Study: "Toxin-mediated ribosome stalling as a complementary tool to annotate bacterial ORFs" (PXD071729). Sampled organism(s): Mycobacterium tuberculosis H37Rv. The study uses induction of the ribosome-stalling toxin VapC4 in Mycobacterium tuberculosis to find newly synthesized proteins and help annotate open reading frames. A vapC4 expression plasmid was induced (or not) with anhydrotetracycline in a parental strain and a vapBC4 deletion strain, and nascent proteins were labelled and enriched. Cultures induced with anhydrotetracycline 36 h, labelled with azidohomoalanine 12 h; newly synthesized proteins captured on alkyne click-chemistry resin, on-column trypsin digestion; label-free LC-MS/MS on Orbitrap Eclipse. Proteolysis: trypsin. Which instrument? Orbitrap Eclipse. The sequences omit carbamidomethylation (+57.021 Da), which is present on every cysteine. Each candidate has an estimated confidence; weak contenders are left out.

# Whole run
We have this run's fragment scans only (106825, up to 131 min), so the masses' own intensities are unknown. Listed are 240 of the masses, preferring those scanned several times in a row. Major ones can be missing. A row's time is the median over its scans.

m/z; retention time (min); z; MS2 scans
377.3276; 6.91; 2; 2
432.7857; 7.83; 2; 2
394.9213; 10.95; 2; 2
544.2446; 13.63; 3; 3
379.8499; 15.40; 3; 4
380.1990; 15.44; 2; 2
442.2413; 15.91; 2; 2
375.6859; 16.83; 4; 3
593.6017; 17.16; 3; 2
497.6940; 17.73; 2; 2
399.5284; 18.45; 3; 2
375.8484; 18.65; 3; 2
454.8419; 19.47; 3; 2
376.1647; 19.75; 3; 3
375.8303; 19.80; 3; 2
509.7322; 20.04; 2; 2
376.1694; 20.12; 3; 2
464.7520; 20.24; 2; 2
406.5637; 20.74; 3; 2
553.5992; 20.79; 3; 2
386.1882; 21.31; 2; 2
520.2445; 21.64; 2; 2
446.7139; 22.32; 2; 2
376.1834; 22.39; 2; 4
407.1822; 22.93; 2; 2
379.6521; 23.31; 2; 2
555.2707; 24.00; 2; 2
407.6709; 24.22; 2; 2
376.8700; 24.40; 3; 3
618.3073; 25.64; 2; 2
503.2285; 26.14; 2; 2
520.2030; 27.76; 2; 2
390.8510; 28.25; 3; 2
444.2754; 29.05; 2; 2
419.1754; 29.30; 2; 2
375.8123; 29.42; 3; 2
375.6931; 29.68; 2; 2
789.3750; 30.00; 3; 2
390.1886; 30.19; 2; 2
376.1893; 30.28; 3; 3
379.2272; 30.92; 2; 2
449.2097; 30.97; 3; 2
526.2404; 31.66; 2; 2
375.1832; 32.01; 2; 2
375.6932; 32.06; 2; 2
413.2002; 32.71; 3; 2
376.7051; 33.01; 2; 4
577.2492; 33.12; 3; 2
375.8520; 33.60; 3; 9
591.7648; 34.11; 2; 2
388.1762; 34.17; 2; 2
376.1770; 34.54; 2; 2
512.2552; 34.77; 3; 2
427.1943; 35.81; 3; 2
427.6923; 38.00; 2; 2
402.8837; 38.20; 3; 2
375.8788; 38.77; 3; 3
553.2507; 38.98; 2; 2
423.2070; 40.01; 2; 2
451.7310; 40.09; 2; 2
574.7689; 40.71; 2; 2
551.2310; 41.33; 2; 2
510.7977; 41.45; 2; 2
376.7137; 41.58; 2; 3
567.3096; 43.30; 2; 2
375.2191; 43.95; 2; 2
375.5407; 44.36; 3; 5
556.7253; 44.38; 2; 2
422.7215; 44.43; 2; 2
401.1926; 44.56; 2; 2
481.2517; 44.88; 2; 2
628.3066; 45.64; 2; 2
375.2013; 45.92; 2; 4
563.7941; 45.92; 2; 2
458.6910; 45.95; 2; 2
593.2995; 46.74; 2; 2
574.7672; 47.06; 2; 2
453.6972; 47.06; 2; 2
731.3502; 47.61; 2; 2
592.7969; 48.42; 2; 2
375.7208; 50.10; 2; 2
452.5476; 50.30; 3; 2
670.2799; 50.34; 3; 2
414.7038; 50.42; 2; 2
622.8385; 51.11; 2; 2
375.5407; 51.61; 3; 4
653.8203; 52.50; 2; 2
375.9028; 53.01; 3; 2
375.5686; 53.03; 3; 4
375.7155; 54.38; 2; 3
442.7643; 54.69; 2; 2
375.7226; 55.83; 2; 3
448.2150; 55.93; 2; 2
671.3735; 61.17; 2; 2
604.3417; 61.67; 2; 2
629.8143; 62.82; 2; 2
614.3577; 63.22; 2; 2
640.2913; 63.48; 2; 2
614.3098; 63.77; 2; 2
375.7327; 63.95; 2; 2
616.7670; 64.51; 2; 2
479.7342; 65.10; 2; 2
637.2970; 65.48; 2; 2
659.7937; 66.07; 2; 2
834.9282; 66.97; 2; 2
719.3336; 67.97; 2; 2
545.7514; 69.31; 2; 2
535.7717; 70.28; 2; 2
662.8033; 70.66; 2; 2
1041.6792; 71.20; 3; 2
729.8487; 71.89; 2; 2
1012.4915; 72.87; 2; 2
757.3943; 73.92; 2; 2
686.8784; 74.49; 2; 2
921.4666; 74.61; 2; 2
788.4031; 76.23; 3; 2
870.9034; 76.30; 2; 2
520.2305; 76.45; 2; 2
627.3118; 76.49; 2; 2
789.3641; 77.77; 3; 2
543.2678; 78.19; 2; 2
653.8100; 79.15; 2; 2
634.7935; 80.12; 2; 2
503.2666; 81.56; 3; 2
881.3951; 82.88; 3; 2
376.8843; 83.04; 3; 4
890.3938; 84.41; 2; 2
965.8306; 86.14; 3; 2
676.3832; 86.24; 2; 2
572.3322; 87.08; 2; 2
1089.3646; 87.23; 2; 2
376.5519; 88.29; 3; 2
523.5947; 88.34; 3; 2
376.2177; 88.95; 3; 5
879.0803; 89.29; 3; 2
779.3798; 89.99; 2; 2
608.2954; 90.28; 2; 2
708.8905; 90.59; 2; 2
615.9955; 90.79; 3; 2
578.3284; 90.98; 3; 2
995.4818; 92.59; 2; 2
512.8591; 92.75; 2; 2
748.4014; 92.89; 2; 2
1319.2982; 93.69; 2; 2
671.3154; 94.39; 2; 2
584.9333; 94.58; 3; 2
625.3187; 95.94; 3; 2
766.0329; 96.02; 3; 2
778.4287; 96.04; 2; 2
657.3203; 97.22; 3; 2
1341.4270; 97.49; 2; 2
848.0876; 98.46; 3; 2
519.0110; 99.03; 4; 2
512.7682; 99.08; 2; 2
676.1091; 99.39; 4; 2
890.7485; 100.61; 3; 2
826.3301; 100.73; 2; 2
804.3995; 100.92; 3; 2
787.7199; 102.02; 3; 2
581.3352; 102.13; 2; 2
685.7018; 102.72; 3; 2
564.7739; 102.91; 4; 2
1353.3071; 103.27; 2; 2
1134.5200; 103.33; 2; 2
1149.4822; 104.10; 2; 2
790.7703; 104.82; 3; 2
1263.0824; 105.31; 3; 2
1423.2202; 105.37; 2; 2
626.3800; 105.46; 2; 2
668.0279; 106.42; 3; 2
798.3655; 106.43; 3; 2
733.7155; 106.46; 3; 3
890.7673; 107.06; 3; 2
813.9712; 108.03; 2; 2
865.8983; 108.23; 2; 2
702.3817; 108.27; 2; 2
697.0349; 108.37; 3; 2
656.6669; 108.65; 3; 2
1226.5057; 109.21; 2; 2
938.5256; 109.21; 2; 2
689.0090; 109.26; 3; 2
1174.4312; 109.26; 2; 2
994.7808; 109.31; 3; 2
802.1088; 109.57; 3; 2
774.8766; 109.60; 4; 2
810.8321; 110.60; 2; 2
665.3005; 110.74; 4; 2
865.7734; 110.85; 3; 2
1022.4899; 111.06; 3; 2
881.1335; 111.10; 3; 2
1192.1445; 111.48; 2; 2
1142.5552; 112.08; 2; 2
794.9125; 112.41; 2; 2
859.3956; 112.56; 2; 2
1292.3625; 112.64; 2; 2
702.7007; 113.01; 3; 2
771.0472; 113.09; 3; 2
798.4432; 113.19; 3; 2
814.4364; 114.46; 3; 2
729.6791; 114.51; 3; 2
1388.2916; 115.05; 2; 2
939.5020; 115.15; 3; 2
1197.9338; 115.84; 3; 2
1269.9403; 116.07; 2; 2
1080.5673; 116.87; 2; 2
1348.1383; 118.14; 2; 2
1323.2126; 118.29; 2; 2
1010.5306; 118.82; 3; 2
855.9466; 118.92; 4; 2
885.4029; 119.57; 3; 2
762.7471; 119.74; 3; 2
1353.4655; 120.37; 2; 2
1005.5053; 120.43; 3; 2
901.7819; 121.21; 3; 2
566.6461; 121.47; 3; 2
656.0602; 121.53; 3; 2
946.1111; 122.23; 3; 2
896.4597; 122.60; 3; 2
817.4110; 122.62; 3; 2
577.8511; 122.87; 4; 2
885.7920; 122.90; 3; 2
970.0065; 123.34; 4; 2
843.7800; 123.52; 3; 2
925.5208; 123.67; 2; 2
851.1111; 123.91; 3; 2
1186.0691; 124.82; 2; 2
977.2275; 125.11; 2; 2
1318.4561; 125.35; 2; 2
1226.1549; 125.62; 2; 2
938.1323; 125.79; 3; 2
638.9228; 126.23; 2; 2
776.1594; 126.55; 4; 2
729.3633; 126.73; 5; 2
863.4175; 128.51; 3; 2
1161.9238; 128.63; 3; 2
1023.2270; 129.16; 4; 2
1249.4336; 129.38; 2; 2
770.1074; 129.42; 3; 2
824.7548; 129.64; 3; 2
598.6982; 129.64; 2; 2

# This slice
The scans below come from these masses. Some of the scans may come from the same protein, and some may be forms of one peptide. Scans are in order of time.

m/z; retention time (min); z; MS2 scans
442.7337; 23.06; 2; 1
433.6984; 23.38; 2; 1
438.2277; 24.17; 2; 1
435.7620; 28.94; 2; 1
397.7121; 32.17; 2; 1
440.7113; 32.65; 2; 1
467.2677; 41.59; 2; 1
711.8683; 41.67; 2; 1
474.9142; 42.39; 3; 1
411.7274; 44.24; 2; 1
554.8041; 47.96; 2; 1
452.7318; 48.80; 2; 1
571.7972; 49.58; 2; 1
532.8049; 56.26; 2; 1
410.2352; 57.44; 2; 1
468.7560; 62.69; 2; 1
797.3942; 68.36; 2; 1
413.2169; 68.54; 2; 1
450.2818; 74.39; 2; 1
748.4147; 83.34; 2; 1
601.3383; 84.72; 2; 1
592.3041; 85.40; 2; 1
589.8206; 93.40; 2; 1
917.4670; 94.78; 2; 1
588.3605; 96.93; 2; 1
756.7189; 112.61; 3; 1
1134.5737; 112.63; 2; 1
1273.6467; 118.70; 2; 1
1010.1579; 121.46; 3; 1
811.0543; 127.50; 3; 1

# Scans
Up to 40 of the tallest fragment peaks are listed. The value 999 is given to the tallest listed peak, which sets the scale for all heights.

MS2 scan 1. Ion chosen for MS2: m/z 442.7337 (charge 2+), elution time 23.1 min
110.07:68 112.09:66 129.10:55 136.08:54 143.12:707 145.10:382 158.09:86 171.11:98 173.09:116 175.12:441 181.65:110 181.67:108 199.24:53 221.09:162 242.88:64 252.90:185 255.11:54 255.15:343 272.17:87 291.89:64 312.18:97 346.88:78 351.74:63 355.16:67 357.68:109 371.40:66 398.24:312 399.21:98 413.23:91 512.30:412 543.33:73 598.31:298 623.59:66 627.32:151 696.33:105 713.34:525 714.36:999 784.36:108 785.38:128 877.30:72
Interpretation: AVSDLSHR [99%]
Source protein: Uncharacterized HTH-type transcriptional regulator Rv3095 (Rv3095, P9WMG3) (or a close relative)
Interpreted peaks:
immonium H 110.07
immonium R-NH3 112.09
a2 143.12
y1-NH3 158.09
b2 171.11
y1 175.12
y2 312.18
b4-H2O 355.16
y6^2 357.68
y3 399.21
y4 512.30
y5 627.32
y6 714.36

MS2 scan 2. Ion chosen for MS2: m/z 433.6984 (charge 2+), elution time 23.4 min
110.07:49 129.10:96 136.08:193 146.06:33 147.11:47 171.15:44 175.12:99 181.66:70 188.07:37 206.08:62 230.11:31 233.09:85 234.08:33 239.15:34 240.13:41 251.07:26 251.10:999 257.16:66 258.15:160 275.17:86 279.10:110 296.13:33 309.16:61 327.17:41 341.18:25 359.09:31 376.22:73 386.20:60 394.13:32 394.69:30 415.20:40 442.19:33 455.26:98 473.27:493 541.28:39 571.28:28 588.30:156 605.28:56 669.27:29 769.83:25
Interpretation: DYDPTQK [99%]
Source protein: Protein RecA (recA, P9WHJ3)
Interpreted peaks:
y1-H2O 129.10
immonium Y 136.08
y1 147.11
int(TQ) 230.11
a2 251.10
y2-H2O 257.16
y2-NH3 258.15
y2 275.17
b2 279.10
int(PTQ-H2O) 309.16
int(PTQ) 327.17
y3 376.22
b3 394.13
int(DPTQ) 442.19
y4-H2O 455.26
y4 473.27
y5 588.30

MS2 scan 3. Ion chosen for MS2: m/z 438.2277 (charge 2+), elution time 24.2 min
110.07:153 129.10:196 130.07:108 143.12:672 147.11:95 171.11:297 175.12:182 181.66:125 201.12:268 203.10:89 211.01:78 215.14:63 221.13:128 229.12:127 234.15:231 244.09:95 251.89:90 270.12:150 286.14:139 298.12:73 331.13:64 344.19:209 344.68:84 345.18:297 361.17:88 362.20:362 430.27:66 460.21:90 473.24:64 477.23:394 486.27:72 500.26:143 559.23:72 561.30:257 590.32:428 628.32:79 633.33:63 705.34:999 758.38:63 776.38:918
Interpretation: VADIDQSK [99%]
Source protein: Uncharacterized membrane protein Rv3835 (Rv3835, P9WKW5)
Interpreted peaks:
y1-H2O 129.10
a2 143.12
y1 147.11
b2 171.11
int(DI-CO) 201.12
int(DI) 229.12
y2 234.15
int(DQ) 244.09
b3 286.14
int(DQS) 331.13
y3-H2O 344.19
y3-NH3 345.18
y3 362.20
y4-NH3 460.21
y4 477.23
y5 590.32
y6 705.34
y7-H2O 758.38
y7 776.38

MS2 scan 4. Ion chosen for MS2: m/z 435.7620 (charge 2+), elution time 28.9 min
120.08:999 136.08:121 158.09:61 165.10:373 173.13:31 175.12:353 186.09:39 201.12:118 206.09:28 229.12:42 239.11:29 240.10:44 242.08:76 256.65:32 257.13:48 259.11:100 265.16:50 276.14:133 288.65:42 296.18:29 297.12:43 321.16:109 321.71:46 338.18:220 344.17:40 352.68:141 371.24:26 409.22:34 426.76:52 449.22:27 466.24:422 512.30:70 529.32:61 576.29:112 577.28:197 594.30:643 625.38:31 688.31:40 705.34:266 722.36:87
Interpretation: EVLPTRR [95%]
Source protein: Protein RecA (recA, P9WHJ3)
Interpreted peaks:
y1-NH3 158.09
y1 175.12
a2 201.12
b2 229.12
y4-NH3^2 256.65
y4^2 265.16
y5^2 321.71
y6^2 371.24
precursor-H2O^2 426.76
y4-NH3 512.30
y4 529.32
y5-NH3 625.38
Looks chimeric with: FQQGAYR (2+, m/z 435.22): b2 276.14, y2 338.18, y3 409.22, y4 466.24, y5 594.30, y6 722.36

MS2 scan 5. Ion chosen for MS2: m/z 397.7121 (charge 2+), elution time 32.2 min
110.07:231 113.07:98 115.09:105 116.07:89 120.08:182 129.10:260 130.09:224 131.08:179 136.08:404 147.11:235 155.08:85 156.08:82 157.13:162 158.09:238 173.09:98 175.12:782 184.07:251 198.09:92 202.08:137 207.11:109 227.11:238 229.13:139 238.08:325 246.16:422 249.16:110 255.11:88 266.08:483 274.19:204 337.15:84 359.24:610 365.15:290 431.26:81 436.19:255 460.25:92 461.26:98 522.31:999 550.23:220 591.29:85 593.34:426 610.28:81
Interpretation: GGSAYLAR [99%]
Source protein: Conserved protein (Rv1754c, O06790)
Interpreted peaks:
immonium Y 136.08
y1-NH3 158.09
y1 175.12
b3-H2O 184.07
b3 202.08
y2-NH3 229.13
y2 246.16
b4-H2O 255.11
y3 359.24
b5 436.19
y4 522.31
y5 593.34

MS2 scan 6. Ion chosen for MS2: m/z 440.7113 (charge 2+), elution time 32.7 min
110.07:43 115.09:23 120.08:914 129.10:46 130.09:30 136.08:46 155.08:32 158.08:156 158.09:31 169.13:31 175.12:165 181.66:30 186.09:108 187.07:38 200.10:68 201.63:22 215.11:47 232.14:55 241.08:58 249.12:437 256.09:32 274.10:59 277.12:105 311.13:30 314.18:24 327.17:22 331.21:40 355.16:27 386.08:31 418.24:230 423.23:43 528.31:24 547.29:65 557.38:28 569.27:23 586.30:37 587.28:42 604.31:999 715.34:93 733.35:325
Interpretation: FEGESVGR [99%]
Source protein: Uncharacterized HTH-type transcriptional regulator Rv3095 (Rv3095, P9WMG3) (or a close relative)
Interpreted peaks:
immonium F 120.08
y1-NH3 158.09
y1 175.12
int(EG) 187.07
y2-NH3 215.11
y2 232.14
a2 249.12
int(GES-H2O) 256.09
int(GES) 274.10
b2 277.12
y3-NH3 314.18
y3 331.21
y4 418.24
y5 547.29
y6-H2O 586.30
y6-NH3 587.28
y6 604.31
y7-H2O 715.34
y7 733.35

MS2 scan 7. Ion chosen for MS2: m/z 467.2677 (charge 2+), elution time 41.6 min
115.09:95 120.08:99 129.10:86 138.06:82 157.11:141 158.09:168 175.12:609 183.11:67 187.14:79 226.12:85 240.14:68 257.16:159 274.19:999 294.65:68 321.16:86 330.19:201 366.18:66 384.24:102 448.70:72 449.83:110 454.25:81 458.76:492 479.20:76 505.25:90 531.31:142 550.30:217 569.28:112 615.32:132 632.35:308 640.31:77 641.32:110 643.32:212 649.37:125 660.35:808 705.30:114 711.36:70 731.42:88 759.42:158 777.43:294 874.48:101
Interpretation: RQVFEVR [99%]
Source protein: Protein RecA (recA, P9WHJ3)
Interpreted peaks:
immonium F 120.08
y1-H2O 157.11
y1-NH3 158.09
y1 175.12
y2-NH3 257.16
y2 274.19
b3 384.24
precursor-NH3^2 458.76
b4 531.31
y4 550.30
a5 632.35
b5-NH3 643.32
y5 649.37
b5 660.35
a6 731.42
b6 759.42
y6 777.43
Looks chimeric with: AM[Oxidation]QSLAAAADAAHR (3+, m/z 467.23): y4 454.25, y5 569.28, y6 640.31, y7 711.36

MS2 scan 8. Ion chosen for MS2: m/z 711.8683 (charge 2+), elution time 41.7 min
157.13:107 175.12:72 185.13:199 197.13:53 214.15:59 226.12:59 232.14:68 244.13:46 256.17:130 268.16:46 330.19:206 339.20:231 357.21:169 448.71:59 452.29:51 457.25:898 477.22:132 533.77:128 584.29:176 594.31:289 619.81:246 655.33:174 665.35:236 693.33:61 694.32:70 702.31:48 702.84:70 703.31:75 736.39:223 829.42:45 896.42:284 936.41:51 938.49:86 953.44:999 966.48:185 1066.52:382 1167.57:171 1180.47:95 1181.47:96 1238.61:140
Interpretation: IAATLGCAAHPQGR [99%]
Source protein: Protein RecA (recA, P9WHJ3)
Interpreted peaks:
a2 157.13
y1 175.12
b2 185.13
int(PQ) 226.12
y2 232.14
int(AAT) 244.13
b3 256.17
b4-H2O 339.20
b4 357.21
y8^2 448.71
b5-H2O 452.29
y4 457.25
y9^2 477.22
y10^2 533.77
y11^2 584.29
y5 594.31
y12^2 619.81
y13^2 655.33
y6 665.35
y7 736.39
b9 829.42
y8 896.42
y9-NH3 936.41
a10 938.49
y9 953.44
b10 966.48
y10 1066.52
y11 1167.57
y12 1238.61

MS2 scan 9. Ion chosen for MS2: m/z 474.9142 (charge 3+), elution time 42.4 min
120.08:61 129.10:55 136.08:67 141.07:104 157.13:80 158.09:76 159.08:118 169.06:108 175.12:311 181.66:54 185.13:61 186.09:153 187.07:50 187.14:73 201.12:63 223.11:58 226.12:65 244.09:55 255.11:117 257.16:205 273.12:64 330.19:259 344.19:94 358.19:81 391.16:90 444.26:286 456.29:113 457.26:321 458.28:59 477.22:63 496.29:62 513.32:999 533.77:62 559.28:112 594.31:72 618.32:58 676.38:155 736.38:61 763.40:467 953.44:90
The same neutral mass as scan 8, at another charge. Shared peaks include that scan's b2, y1, y4, y5, y7, y9, y9^2 and y10^2.
Interpretation: IAATLGCAAHPQGR [99%]
Source protein: Protein RecA (recA, P9WHJ3)
Interpreted peaks:
a2 157.13
y1-NH3 158.09
y1 175.12
b2 185.13
y4 457.26
y9^2 477.22
y10^2 533.77
y5 594.31
y7 736.38
y9 953.44

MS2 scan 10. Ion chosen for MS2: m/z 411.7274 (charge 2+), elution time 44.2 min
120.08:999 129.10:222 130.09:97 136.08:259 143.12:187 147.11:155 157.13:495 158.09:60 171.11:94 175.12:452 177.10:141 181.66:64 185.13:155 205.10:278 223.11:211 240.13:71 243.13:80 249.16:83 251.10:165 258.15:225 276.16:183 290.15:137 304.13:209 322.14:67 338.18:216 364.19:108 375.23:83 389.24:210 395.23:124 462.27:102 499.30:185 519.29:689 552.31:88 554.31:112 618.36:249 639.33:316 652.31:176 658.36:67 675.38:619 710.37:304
Interpretation: FGVGSTVR [99%]
Source protein: Protein RecA (recA, P9WHJ3)
Interpreted peaks:
immonium F 120.08
y1-NH3 158.09
y1 175.12
a2 177.10
b2 205.10
y3 375.23
y4 462.27
y5 519.29
y6 618.36
y7-NH3 658.36
y7 675.38
Looks chimeric with: LASYLEK (2+, m/z 412.23): y1 147.11, b2 185.13, y2 276.16, y3 389.24, y4 552.31, y5 639.33, y6 710.37

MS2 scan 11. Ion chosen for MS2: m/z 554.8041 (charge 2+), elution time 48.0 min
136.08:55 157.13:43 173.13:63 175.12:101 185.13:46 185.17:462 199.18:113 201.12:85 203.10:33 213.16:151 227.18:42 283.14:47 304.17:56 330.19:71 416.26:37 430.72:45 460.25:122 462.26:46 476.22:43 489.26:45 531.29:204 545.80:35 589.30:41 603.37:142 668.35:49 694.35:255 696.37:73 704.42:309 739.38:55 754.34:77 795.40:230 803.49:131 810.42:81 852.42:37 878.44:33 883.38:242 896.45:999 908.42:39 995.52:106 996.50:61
Interpretation: IVTTYAGVER [99%]
Source protein: Probable hercynylcysteine sulfoxide lyase (egtE, O69668)
Interpreted peaks:
immonium Y 136.08
int(VT-CO) 173.13
y1 175.12
a2 185.17
int(VT) 201.12
int(TT) 203.10
b2 213.16
y2 304.17
y4 460.25
y9-H2O^2 489.26
y5 531.29
precursor-H2O^2 545.80
y6 694.35
y7 795.40
y8-H2O 878.44
y8 896.45
y9 995.52

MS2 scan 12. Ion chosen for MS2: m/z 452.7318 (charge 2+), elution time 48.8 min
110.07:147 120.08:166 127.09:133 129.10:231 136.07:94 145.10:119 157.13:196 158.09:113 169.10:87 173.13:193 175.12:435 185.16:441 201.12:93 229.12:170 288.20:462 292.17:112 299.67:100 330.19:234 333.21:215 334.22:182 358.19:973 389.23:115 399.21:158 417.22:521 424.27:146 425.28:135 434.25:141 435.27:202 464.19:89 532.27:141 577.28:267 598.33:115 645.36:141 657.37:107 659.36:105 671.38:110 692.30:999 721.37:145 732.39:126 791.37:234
Interpretation: LVDLCER [99%]
Source protein: Probable transcriptional regulatory protein (Rv1773c, O06806)
Interpreted peaks:
y1-NH3 158.09
y1 175.12
a2 185.16
y3 464.19
y4 577.28
y5 692.30
y6 791.37

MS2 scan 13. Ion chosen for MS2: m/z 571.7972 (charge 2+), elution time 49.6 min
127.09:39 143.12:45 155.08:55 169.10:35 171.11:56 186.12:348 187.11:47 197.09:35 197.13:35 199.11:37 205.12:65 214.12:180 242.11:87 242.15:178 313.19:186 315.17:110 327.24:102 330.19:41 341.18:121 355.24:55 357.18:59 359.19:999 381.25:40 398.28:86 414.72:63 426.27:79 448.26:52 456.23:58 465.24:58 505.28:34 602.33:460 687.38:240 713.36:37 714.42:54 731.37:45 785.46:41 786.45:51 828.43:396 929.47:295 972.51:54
Interpretation: NVTPEPGPGFK [99%]
Source protein: Uncharacterized HTH-type transcriptional regulator Rv3095 (Rv3095, P9WMG3) (or a close relative)
Interpreted peaks:
int(PG-CO) 127.09
int(PG) 155.08
int(TP-CO) 171.11
a2 186.12
b2-NH3 197.09
int(TP) 199.11
b2 214.12
b3 315.17
y8^2 414.72
y4 448.26
y9-H2O^2 456.23
y9^2 465.24
y5 505.28
y6 602.33
y7-H2O 713.36
y7 731.37
y8 828.43
y9 929.47

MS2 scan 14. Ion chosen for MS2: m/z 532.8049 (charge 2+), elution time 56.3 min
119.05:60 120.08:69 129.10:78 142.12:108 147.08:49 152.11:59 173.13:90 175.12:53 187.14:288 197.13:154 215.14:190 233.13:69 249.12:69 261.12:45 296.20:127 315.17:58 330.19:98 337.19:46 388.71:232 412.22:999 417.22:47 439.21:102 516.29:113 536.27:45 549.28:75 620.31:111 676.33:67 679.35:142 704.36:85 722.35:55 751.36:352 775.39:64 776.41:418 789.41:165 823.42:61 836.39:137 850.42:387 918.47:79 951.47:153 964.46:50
Interpretation: KIDTVVFDK [60%]; or other [40%]
Source protein: Probable copper-exporting P-type ATPase V (ctpV, P9WPS3), if the peptide is right
Interpreted peaks:
immonium F 120.08
y1-H2O 129.10
y7^2 412.22
y7 823.42
Looks chimeric with: LTVMAHPPAAG (2+, m/z 532.78): y2 147.08, b2 215.14, y4 315.17, y6 549.28, y7 620.31, y8 751.36, y9 850.42, y10 951.47

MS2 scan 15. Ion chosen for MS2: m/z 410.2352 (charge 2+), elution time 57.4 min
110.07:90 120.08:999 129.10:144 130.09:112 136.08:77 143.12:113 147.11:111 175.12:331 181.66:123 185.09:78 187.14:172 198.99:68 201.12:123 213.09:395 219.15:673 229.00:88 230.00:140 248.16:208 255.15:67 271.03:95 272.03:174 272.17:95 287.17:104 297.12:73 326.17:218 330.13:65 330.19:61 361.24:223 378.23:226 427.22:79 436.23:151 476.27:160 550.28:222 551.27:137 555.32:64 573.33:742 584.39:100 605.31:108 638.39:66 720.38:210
Interpretation: FVPDLTK [99%]
Source protein: Conserved protein (Rv1754c, O06790)
Interpreted peaks:
immonium F 120.08
y1-H2O 129.10
y1-NH3 130.09
y1 147.11
int(PD-CO) 185.09
int(PD) 213.09
a2 219.15
y2 248.16
y5^2 287.17
int(PDL) 326.17
y3 361.24
int(PDLT) 427.22
y4 476.27
y5-H2O 555.32
y5 573.33

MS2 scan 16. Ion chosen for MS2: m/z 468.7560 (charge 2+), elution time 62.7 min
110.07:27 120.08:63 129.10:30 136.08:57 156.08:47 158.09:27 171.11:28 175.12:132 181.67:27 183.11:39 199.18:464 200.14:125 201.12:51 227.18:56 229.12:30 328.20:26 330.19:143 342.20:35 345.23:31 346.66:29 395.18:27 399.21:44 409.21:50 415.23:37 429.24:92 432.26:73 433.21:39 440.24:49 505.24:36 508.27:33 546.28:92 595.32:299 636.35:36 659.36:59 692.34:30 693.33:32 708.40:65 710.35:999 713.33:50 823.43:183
Interpretation: IDTVVFDK [90%]
Source protein: Probable copper-exporting P-type ATPase V (ctpV, P9WPS3) (or a close relative)
Interpreted peaks:
immonium F 120.08
y1-H2O 129.10
a2 201.12
b2 229.12
y3 409.21
y4 508.27
y6 708.40
y7 823.43
Looks chimeric with: LIDYSGLR (2+, m/z 468.76): y1 175.12, b2 227.18, b3 342.20, y3 345.23, y4 432.26, y5 595.32, y6 710.35

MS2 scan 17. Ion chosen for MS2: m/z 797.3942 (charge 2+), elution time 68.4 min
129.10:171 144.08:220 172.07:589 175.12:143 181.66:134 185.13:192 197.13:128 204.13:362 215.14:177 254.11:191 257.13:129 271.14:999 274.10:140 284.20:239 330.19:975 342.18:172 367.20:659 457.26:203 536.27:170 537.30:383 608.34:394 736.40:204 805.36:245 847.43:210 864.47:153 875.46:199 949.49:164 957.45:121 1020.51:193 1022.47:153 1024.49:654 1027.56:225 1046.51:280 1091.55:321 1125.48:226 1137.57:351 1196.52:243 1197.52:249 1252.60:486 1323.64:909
Interpretation: NGVADLCQQAGIYGK [90%]
Source protein: Protein RecA (recA, P9WHJ3)
Interpreted peaks:
y1-H2O 129.10
a2 144.08
b2 172.07
y2 204.13
b3-NH3 254.11
int(QQ) 257.13
b3 271.14
b4 342.18
y3 367.20
y5 537.30
y6 608.34
y7 736.40
y8-NH3 847.43
y8 864.47
y9 1024.49
y10 1137.57
y11 1252.60
y12 1323.64

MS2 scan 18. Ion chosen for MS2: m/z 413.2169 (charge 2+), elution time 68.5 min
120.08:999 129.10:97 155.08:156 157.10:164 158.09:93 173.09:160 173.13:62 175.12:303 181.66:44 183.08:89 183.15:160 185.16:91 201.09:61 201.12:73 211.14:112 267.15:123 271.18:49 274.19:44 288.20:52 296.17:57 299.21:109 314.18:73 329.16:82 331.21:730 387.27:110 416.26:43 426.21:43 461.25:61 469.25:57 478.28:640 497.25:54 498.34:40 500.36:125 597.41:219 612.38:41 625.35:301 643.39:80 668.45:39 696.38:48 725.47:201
Interpretation: EAFFGVR [99%]
Source protein: Uncharacterized HTH-type transcriptional regulator Rv3095 (Rv3095, P9WMG3) (or a close relative)
Interpreted peaks:
immonium F 120.08
y1-NH3 158.09
a2 173.09
y1 175.12
b2-H2O 183.08
b2 201.09
y2 274.19
y3-NH3 314.18
y3 331.21
y4-NH3 461.25
y4 478.28
y5 625.35
y6 696.38
Looks chimeric with: VGAPLVLR (2+, m/z 412.77): b2 157.10, y2 288.20, y3 387.27, y4 500.36, y5 597.41, y6 668.45, y7 725.47

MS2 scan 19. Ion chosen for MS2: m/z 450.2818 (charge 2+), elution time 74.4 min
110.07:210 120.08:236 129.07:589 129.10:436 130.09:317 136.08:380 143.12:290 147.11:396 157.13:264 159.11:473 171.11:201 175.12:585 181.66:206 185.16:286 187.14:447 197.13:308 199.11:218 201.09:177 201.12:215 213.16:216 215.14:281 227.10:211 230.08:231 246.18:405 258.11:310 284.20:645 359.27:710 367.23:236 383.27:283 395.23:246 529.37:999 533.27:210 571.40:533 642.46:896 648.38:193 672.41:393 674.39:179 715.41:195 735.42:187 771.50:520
Interpretation: GAELGILVK [99%]
Source protein: Probable copper-exporting P-type ATPase V (ctpV, P9WPS3)
Interpreted peaks:
b2 129.07
y1-H2O 129.10
y1-NH3 130.09
y1 147.11
y2 246.18
b3 258.11
int(LGI) 284.20
y3 359.27
int(GILV) 383.27
y5 529.37
y6 642.46
y7 771.50

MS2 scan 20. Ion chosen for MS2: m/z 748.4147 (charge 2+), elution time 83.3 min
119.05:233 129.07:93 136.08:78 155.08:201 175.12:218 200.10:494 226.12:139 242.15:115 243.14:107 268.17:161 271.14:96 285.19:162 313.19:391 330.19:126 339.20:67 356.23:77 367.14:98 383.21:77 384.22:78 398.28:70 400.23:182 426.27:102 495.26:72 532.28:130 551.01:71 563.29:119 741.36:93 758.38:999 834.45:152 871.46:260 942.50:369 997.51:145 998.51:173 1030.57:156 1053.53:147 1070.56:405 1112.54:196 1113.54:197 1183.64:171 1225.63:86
Interpretation: GAALIQAIPEATQGR [99%]
Source protein: Protein RecA (recA, P9WHJ3)
Interpreted peaks:
b2 129.07
y1 175.12
b3 200.10
int(IQ) 242.15
a4 285.19
b4 313.19
a5 398.28
b5 426.27
y5 532.28
y7-NH3 741.36
y7 758.38
y8 871.46
y9 942.50
y10-NH3 1053.53
y10 1070.56
y11 1183.64

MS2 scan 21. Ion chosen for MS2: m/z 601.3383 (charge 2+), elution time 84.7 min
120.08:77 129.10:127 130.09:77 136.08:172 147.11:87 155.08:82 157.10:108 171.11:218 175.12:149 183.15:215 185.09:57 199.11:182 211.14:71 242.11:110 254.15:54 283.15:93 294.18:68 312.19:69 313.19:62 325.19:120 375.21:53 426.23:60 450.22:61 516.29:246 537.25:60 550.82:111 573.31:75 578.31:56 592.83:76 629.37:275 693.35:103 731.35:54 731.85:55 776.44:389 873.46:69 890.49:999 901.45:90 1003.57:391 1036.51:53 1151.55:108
Interpretation: TPINFINVQR [99%]
Source protein: Protein RecA (recA, P9WHJ3)
Interpreted peaks:
immonium F 120.08
a2 171.11
y1 175.12
int(PI-CO) 183.15
b2 199.11
int(PI) 211.14
b3-H2O 294.18
b3 312.19
int(PIN) 325.19
b4 426.23
y4 516.29
y9^2 550.82
b5 573.31
precursor-NH3^2 592.83
y5 629.37
y6 776.44
y7-NH3 873.46
y7 890.49
y8 1003.57
Looks chimeric with: SPGVYFDETIDKSTDK (3+, m/z 601.29): y1 147.11, b2 185.09, b3 242.11, y4 450.22, y5 578.31, y6 693.35, y9 1036.51, y10 1151.55

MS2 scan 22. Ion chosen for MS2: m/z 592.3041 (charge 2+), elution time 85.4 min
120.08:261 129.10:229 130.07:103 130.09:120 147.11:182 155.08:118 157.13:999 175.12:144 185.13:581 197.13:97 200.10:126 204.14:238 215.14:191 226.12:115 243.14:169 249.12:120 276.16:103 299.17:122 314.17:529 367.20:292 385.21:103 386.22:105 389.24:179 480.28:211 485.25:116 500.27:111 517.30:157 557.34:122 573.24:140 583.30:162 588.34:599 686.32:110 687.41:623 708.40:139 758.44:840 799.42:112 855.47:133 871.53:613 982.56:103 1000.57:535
Interpretation: QAEFDILYGK [99%]
Source protein: Protein RecA (recA, P9WHJ3)
Interpreted peaks:
immonium F 120.08
y1-H2O 129.10
y1-NH3 130.09
y1 147.11
b2 200.10
y2 204.14
y3 367.20
y4 480.28
b5-H2O 573.24
precursor-H2O^2 583.30
b6-H2O 686.32
y6 708.40
y7 855.47
Looks chimeric with: ALELAVAQIEK (2+, m/z 592.85): b2 185.13, y2 276.16, b3 314.17, y3 389.24, y4 517.30, y5 588.34, y6 687.41, y7 758.44, y8 871.53, y9 1000.57

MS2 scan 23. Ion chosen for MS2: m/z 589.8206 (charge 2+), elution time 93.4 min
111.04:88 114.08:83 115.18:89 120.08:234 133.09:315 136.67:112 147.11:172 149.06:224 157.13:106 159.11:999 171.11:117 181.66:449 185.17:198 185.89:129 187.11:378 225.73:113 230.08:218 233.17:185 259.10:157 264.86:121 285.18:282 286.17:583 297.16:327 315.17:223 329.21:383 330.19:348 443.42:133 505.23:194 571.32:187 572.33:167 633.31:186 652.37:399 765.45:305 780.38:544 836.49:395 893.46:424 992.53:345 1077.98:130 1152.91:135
Interpretation: none found

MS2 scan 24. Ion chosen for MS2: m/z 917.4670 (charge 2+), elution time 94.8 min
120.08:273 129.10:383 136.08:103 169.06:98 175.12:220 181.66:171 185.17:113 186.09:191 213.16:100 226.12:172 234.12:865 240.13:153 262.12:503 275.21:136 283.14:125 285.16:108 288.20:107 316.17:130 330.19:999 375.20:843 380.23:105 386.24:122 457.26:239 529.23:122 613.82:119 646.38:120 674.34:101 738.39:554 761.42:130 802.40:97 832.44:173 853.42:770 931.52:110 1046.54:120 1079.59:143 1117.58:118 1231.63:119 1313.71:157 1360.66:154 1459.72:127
Interpretation: NFLVENADVADEIEKK [99%]
Source protein: Protein RecA (recA, P9WHJ3)
Interpreted peaks:
immonium F 120.08
y1-H2O 129.10
int(LV-CO) 185.17
int(NA) 186.09
int(LV) 213.16
a2 234.12
b2 262.12
y2 275.21
b3 375.20
y3-H2O 386.24
y8-H2O^2 457.26
y5 646.38
y6 761.42
y7 832.44
y8 931.52
y9 1046.54
y10 1117.58
y11 1231.63
y12 1360.66
y13 1459.72

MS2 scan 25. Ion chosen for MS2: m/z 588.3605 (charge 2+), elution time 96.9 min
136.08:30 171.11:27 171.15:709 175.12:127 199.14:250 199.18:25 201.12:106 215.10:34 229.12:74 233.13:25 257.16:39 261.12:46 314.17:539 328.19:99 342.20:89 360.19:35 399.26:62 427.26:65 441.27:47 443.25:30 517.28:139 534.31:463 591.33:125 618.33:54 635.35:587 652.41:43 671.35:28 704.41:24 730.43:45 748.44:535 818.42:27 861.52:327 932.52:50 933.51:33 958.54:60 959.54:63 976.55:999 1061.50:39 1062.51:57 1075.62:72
Interpretation: APLELPAPVLR [60%]; or other [40%]
Source protein: Probable hercynylcysteine sulfoxide lyase (egtE, O69668), if the peptide is right
Interpreted peaks:
y1 175.12
y6 652.41
Looks chimeric with: VVDLLTPYVR (2+, m/z 587.85): b2 199.14, b3 314.17, b4 427.26, y4 534.31, y5 635.35, y6 748.44, y7 861.52, y8 976.55, y9 1075.62

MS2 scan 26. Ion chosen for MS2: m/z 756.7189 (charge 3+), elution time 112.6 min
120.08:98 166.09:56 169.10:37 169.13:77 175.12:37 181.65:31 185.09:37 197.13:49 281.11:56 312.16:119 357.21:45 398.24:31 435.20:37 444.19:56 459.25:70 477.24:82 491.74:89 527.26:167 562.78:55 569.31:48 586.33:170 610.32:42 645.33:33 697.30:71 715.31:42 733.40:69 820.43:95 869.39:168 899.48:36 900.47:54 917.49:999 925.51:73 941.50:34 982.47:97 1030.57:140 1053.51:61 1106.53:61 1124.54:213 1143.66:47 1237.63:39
Interpretation: LGIGAVVTDDPSNDGVLPAPVDF [60%]; or other [40%]
Source protein: Protein RecA (recA, P9WHJ3), if the peptide is right
Interpreted peaks:
immonium F 120.08
y1 166.09
y2 281.11
y4 477.24
y6 645.33
b10 941.50
Looks chimeric with: MPGGTPSSPGLAAILPSFPSNLR (3+, m/z 756.40): y1 175.12, b5 444.19, y5 586.33, b8 715.31, y6 733.40, y7 820.43, b10 869.39, y8 917.49, b11 982.47, y9 1030.57, b12 1053.51, b13 1124.54, y10 1143.66, b14 1237.63

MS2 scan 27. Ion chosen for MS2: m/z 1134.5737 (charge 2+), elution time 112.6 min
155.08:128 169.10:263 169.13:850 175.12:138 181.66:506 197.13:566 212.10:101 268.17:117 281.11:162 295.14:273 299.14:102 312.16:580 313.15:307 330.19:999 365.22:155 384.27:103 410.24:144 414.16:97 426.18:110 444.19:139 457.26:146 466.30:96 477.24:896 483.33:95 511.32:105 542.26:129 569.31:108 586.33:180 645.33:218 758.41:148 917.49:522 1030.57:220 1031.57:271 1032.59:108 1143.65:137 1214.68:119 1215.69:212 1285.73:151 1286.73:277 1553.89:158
Interpretation: LGIGAVVTDDPSNDGVLPAPVDF [60%]; or other [40%]
Source protein: Protein RecA (recA, P9WHJ3), if the peptide is right
Interpreted peaks:
y2 281.11
y4 477.24
a6 483.33
b6 511.32
y6 645.33
y7 758.41
Looks chimeric with: MPGGTPSSPGLAAILPSFPSNLR (2+, m/z 1134.10): y1 175.12, b5 444.19, y5 586.33, y8 917.49, y9 1030.57, y10 1143.65, y12 1285.73

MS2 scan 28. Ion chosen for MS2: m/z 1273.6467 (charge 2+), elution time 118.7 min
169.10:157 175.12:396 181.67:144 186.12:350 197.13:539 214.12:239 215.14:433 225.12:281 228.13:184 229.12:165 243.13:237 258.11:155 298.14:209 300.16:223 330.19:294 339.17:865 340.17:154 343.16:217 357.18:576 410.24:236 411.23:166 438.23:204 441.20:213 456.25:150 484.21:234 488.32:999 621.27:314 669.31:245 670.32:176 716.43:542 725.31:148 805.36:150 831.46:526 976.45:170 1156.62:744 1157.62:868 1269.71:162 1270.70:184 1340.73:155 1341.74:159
Interpretation: not identified
Some peaks fit a peptide that may have been co-isolated: ELNVEAEGIEIGPSPAEADHIASFALPIDDLDLTVR (3+, m/z 1272.98): y1 175.12, b2 243.13, b3 357.18, b4 456.25, y4 488.32, y6 716.43, y7 831.46, y10 1156.62, y11 1269.71

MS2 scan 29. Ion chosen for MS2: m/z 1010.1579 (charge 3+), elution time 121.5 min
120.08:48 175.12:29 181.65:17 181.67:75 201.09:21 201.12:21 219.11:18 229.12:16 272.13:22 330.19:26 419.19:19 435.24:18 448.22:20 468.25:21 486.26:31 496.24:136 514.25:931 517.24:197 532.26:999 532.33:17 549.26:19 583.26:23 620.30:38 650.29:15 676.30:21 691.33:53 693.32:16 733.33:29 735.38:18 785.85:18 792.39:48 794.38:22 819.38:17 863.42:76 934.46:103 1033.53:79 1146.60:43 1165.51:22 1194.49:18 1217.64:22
Interpretation: ISPHVDNTADDLDAFAEALVAATAATSGER [90%]
Source protein: Probable hercynylcysteine sulfoxide lyase (egtE, O69668)
Interpreted peaks:
immonium F 120.08
y1 175.12
b2 201.12
int(AEA) 272.13
int(AFAE) 419.19
b4 435.24
y4 448.22
b10-NH3^2 517.24
y5 549.26
b11^2 583.26
y6 620.30
y7 691.33
y8 792.39
y9 863.42
y10 934.46
y11 1033.53
y12 1146.60
b11 1165.51
y13 1217.64

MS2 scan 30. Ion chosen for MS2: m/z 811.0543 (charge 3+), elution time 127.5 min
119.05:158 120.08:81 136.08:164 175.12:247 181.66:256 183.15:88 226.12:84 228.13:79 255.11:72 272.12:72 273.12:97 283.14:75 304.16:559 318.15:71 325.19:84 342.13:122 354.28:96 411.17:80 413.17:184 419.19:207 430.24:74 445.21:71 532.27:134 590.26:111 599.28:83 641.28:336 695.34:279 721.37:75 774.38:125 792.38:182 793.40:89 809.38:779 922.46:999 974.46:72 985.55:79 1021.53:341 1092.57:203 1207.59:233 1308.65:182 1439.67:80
Interpretation: GSQATYLAAEMTDAVLNYLDER [99%]
Source protein: Protein RecA (recA, P9WHJ3)
Interpreted peaks:
immonium Y 136.08
y1 175.12
int(LN) 228.13
b3-H2O 255.11
int(AAE) 272.12
b3 273.12
y2 304.16
y3 419.19
b5 445.21
y4 532.27
b6-H2O 590.26
y5 695.34
b8-H2O 774.38
b8 792.38
y6 809.38
y7 922.46
b10-H2O 974.46
y8 1021.53
y9 1092.57
y10 1207.59
y11 1308.65
y12 1439.67

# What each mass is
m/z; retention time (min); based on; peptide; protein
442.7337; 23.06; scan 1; AVSDLSHR; Rv3095 (or a close relative)
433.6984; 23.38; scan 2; DYDPTQK; recA
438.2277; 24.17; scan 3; VADIDQSK; Rv3835
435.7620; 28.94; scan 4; EVLPTRR; recA
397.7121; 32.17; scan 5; GGSAYLAR; Conserved protein (O06790)
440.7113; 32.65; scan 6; FEGESVGR; Rv3095 (or a close relative)
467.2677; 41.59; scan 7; RQVFEVR; recA
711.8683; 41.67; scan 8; IAATLGCAAHPQGR; recA
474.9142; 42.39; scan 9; IAATLGCAAHPQGR; recA
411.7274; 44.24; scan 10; FGVGSTVR; recA
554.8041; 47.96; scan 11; IVTTYAGVER; egtE
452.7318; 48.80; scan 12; LVDLCER; Probable transcriptional regulatory protein (O06806)
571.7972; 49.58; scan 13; NVTPEPGPGFK; Rv3095 (or a close relative)
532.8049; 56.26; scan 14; KIDTVVFDK (uncertain); ctpV, if the peptide is right
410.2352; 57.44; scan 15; FVPDLTK; Conserved protein (O06790)
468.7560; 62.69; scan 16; IDTVVFDK; ctpV (or a close relative)
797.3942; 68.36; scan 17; NGVADLCQQAGIYGK; recA
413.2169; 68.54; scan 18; EAFFGVR; Rv3095 (or a close relative)
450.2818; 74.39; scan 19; GAELGILVK; ctpV
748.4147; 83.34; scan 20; GAALIQAIPEATQGR; recA
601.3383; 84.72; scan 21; TPINFINVQR; recA
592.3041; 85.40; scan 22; QAEFDILYGK; recA
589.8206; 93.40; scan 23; unassigned; -
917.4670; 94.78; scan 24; NFLVENADVADEIEKK; recA
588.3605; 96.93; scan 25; APLELPAPVLR (uncertain); egtE, if the peptide is right
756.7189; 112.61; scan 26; LGIGAVVTDDPSNDGVLPAPVDF (uncertain); recA, if the peptide is right
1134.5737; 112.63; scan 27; LGIGAVVTDDPSNDGVLPAPVDF (uncertain); recA, if the peptide is right
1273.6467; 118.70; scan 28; unassigned; -
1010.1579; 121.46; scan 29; ISPHVDNTADDLDAFAEALVAATAATSGER; egtE
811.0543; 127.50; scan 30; GSQATYLAAEMTDAVLNYLDER; recA

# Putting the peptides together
- Scans 1, 6, 13 and 18: 4 peptides of Uncharacterized HTH-type transcriptional regulator Rv3095 (Rv3095, P9WMG3). These scans cover residues 2-17, 33-39 and 142-152 of its 158 residues. Each could also come from a close relative.
- Scans 2, 4, 7, 8, 9, 10, 17, 20, 21, 22, 24 and 30: 11 peptides of Protein RecA (recA, P9WHJ3). These scans cover residues 383-392, 401-414, 427-441, 506-520, 534-540, 561-575, 578-599, 662-668, 698-707 and 748-763 of its 790 residues. Scans 26 and 27 may belong here too.
- Scans 5 and 15: 2 peptides of Conserved protein (Rv1754c, O06790). These scans cover residues 431-438 and 443-449 of its 563 residues.
- Scans 11 and 29: 2 peptides of Probable hercynylcysteine sulfoxide lyase (egtE, O69668). These scans cover residues 340-349 and 361-390 of its 390 residues. Scan 25 may belong here too.
- Scans 16 and 19: 2 peptides of Probable copper-exporting P-type ATPase V (ctpV, P9WPS3). These scans cover residues 435-443 and 454-461 of its 770 residues. 1 of the peptides could also come from a close relative. Scan 14 may belong here too.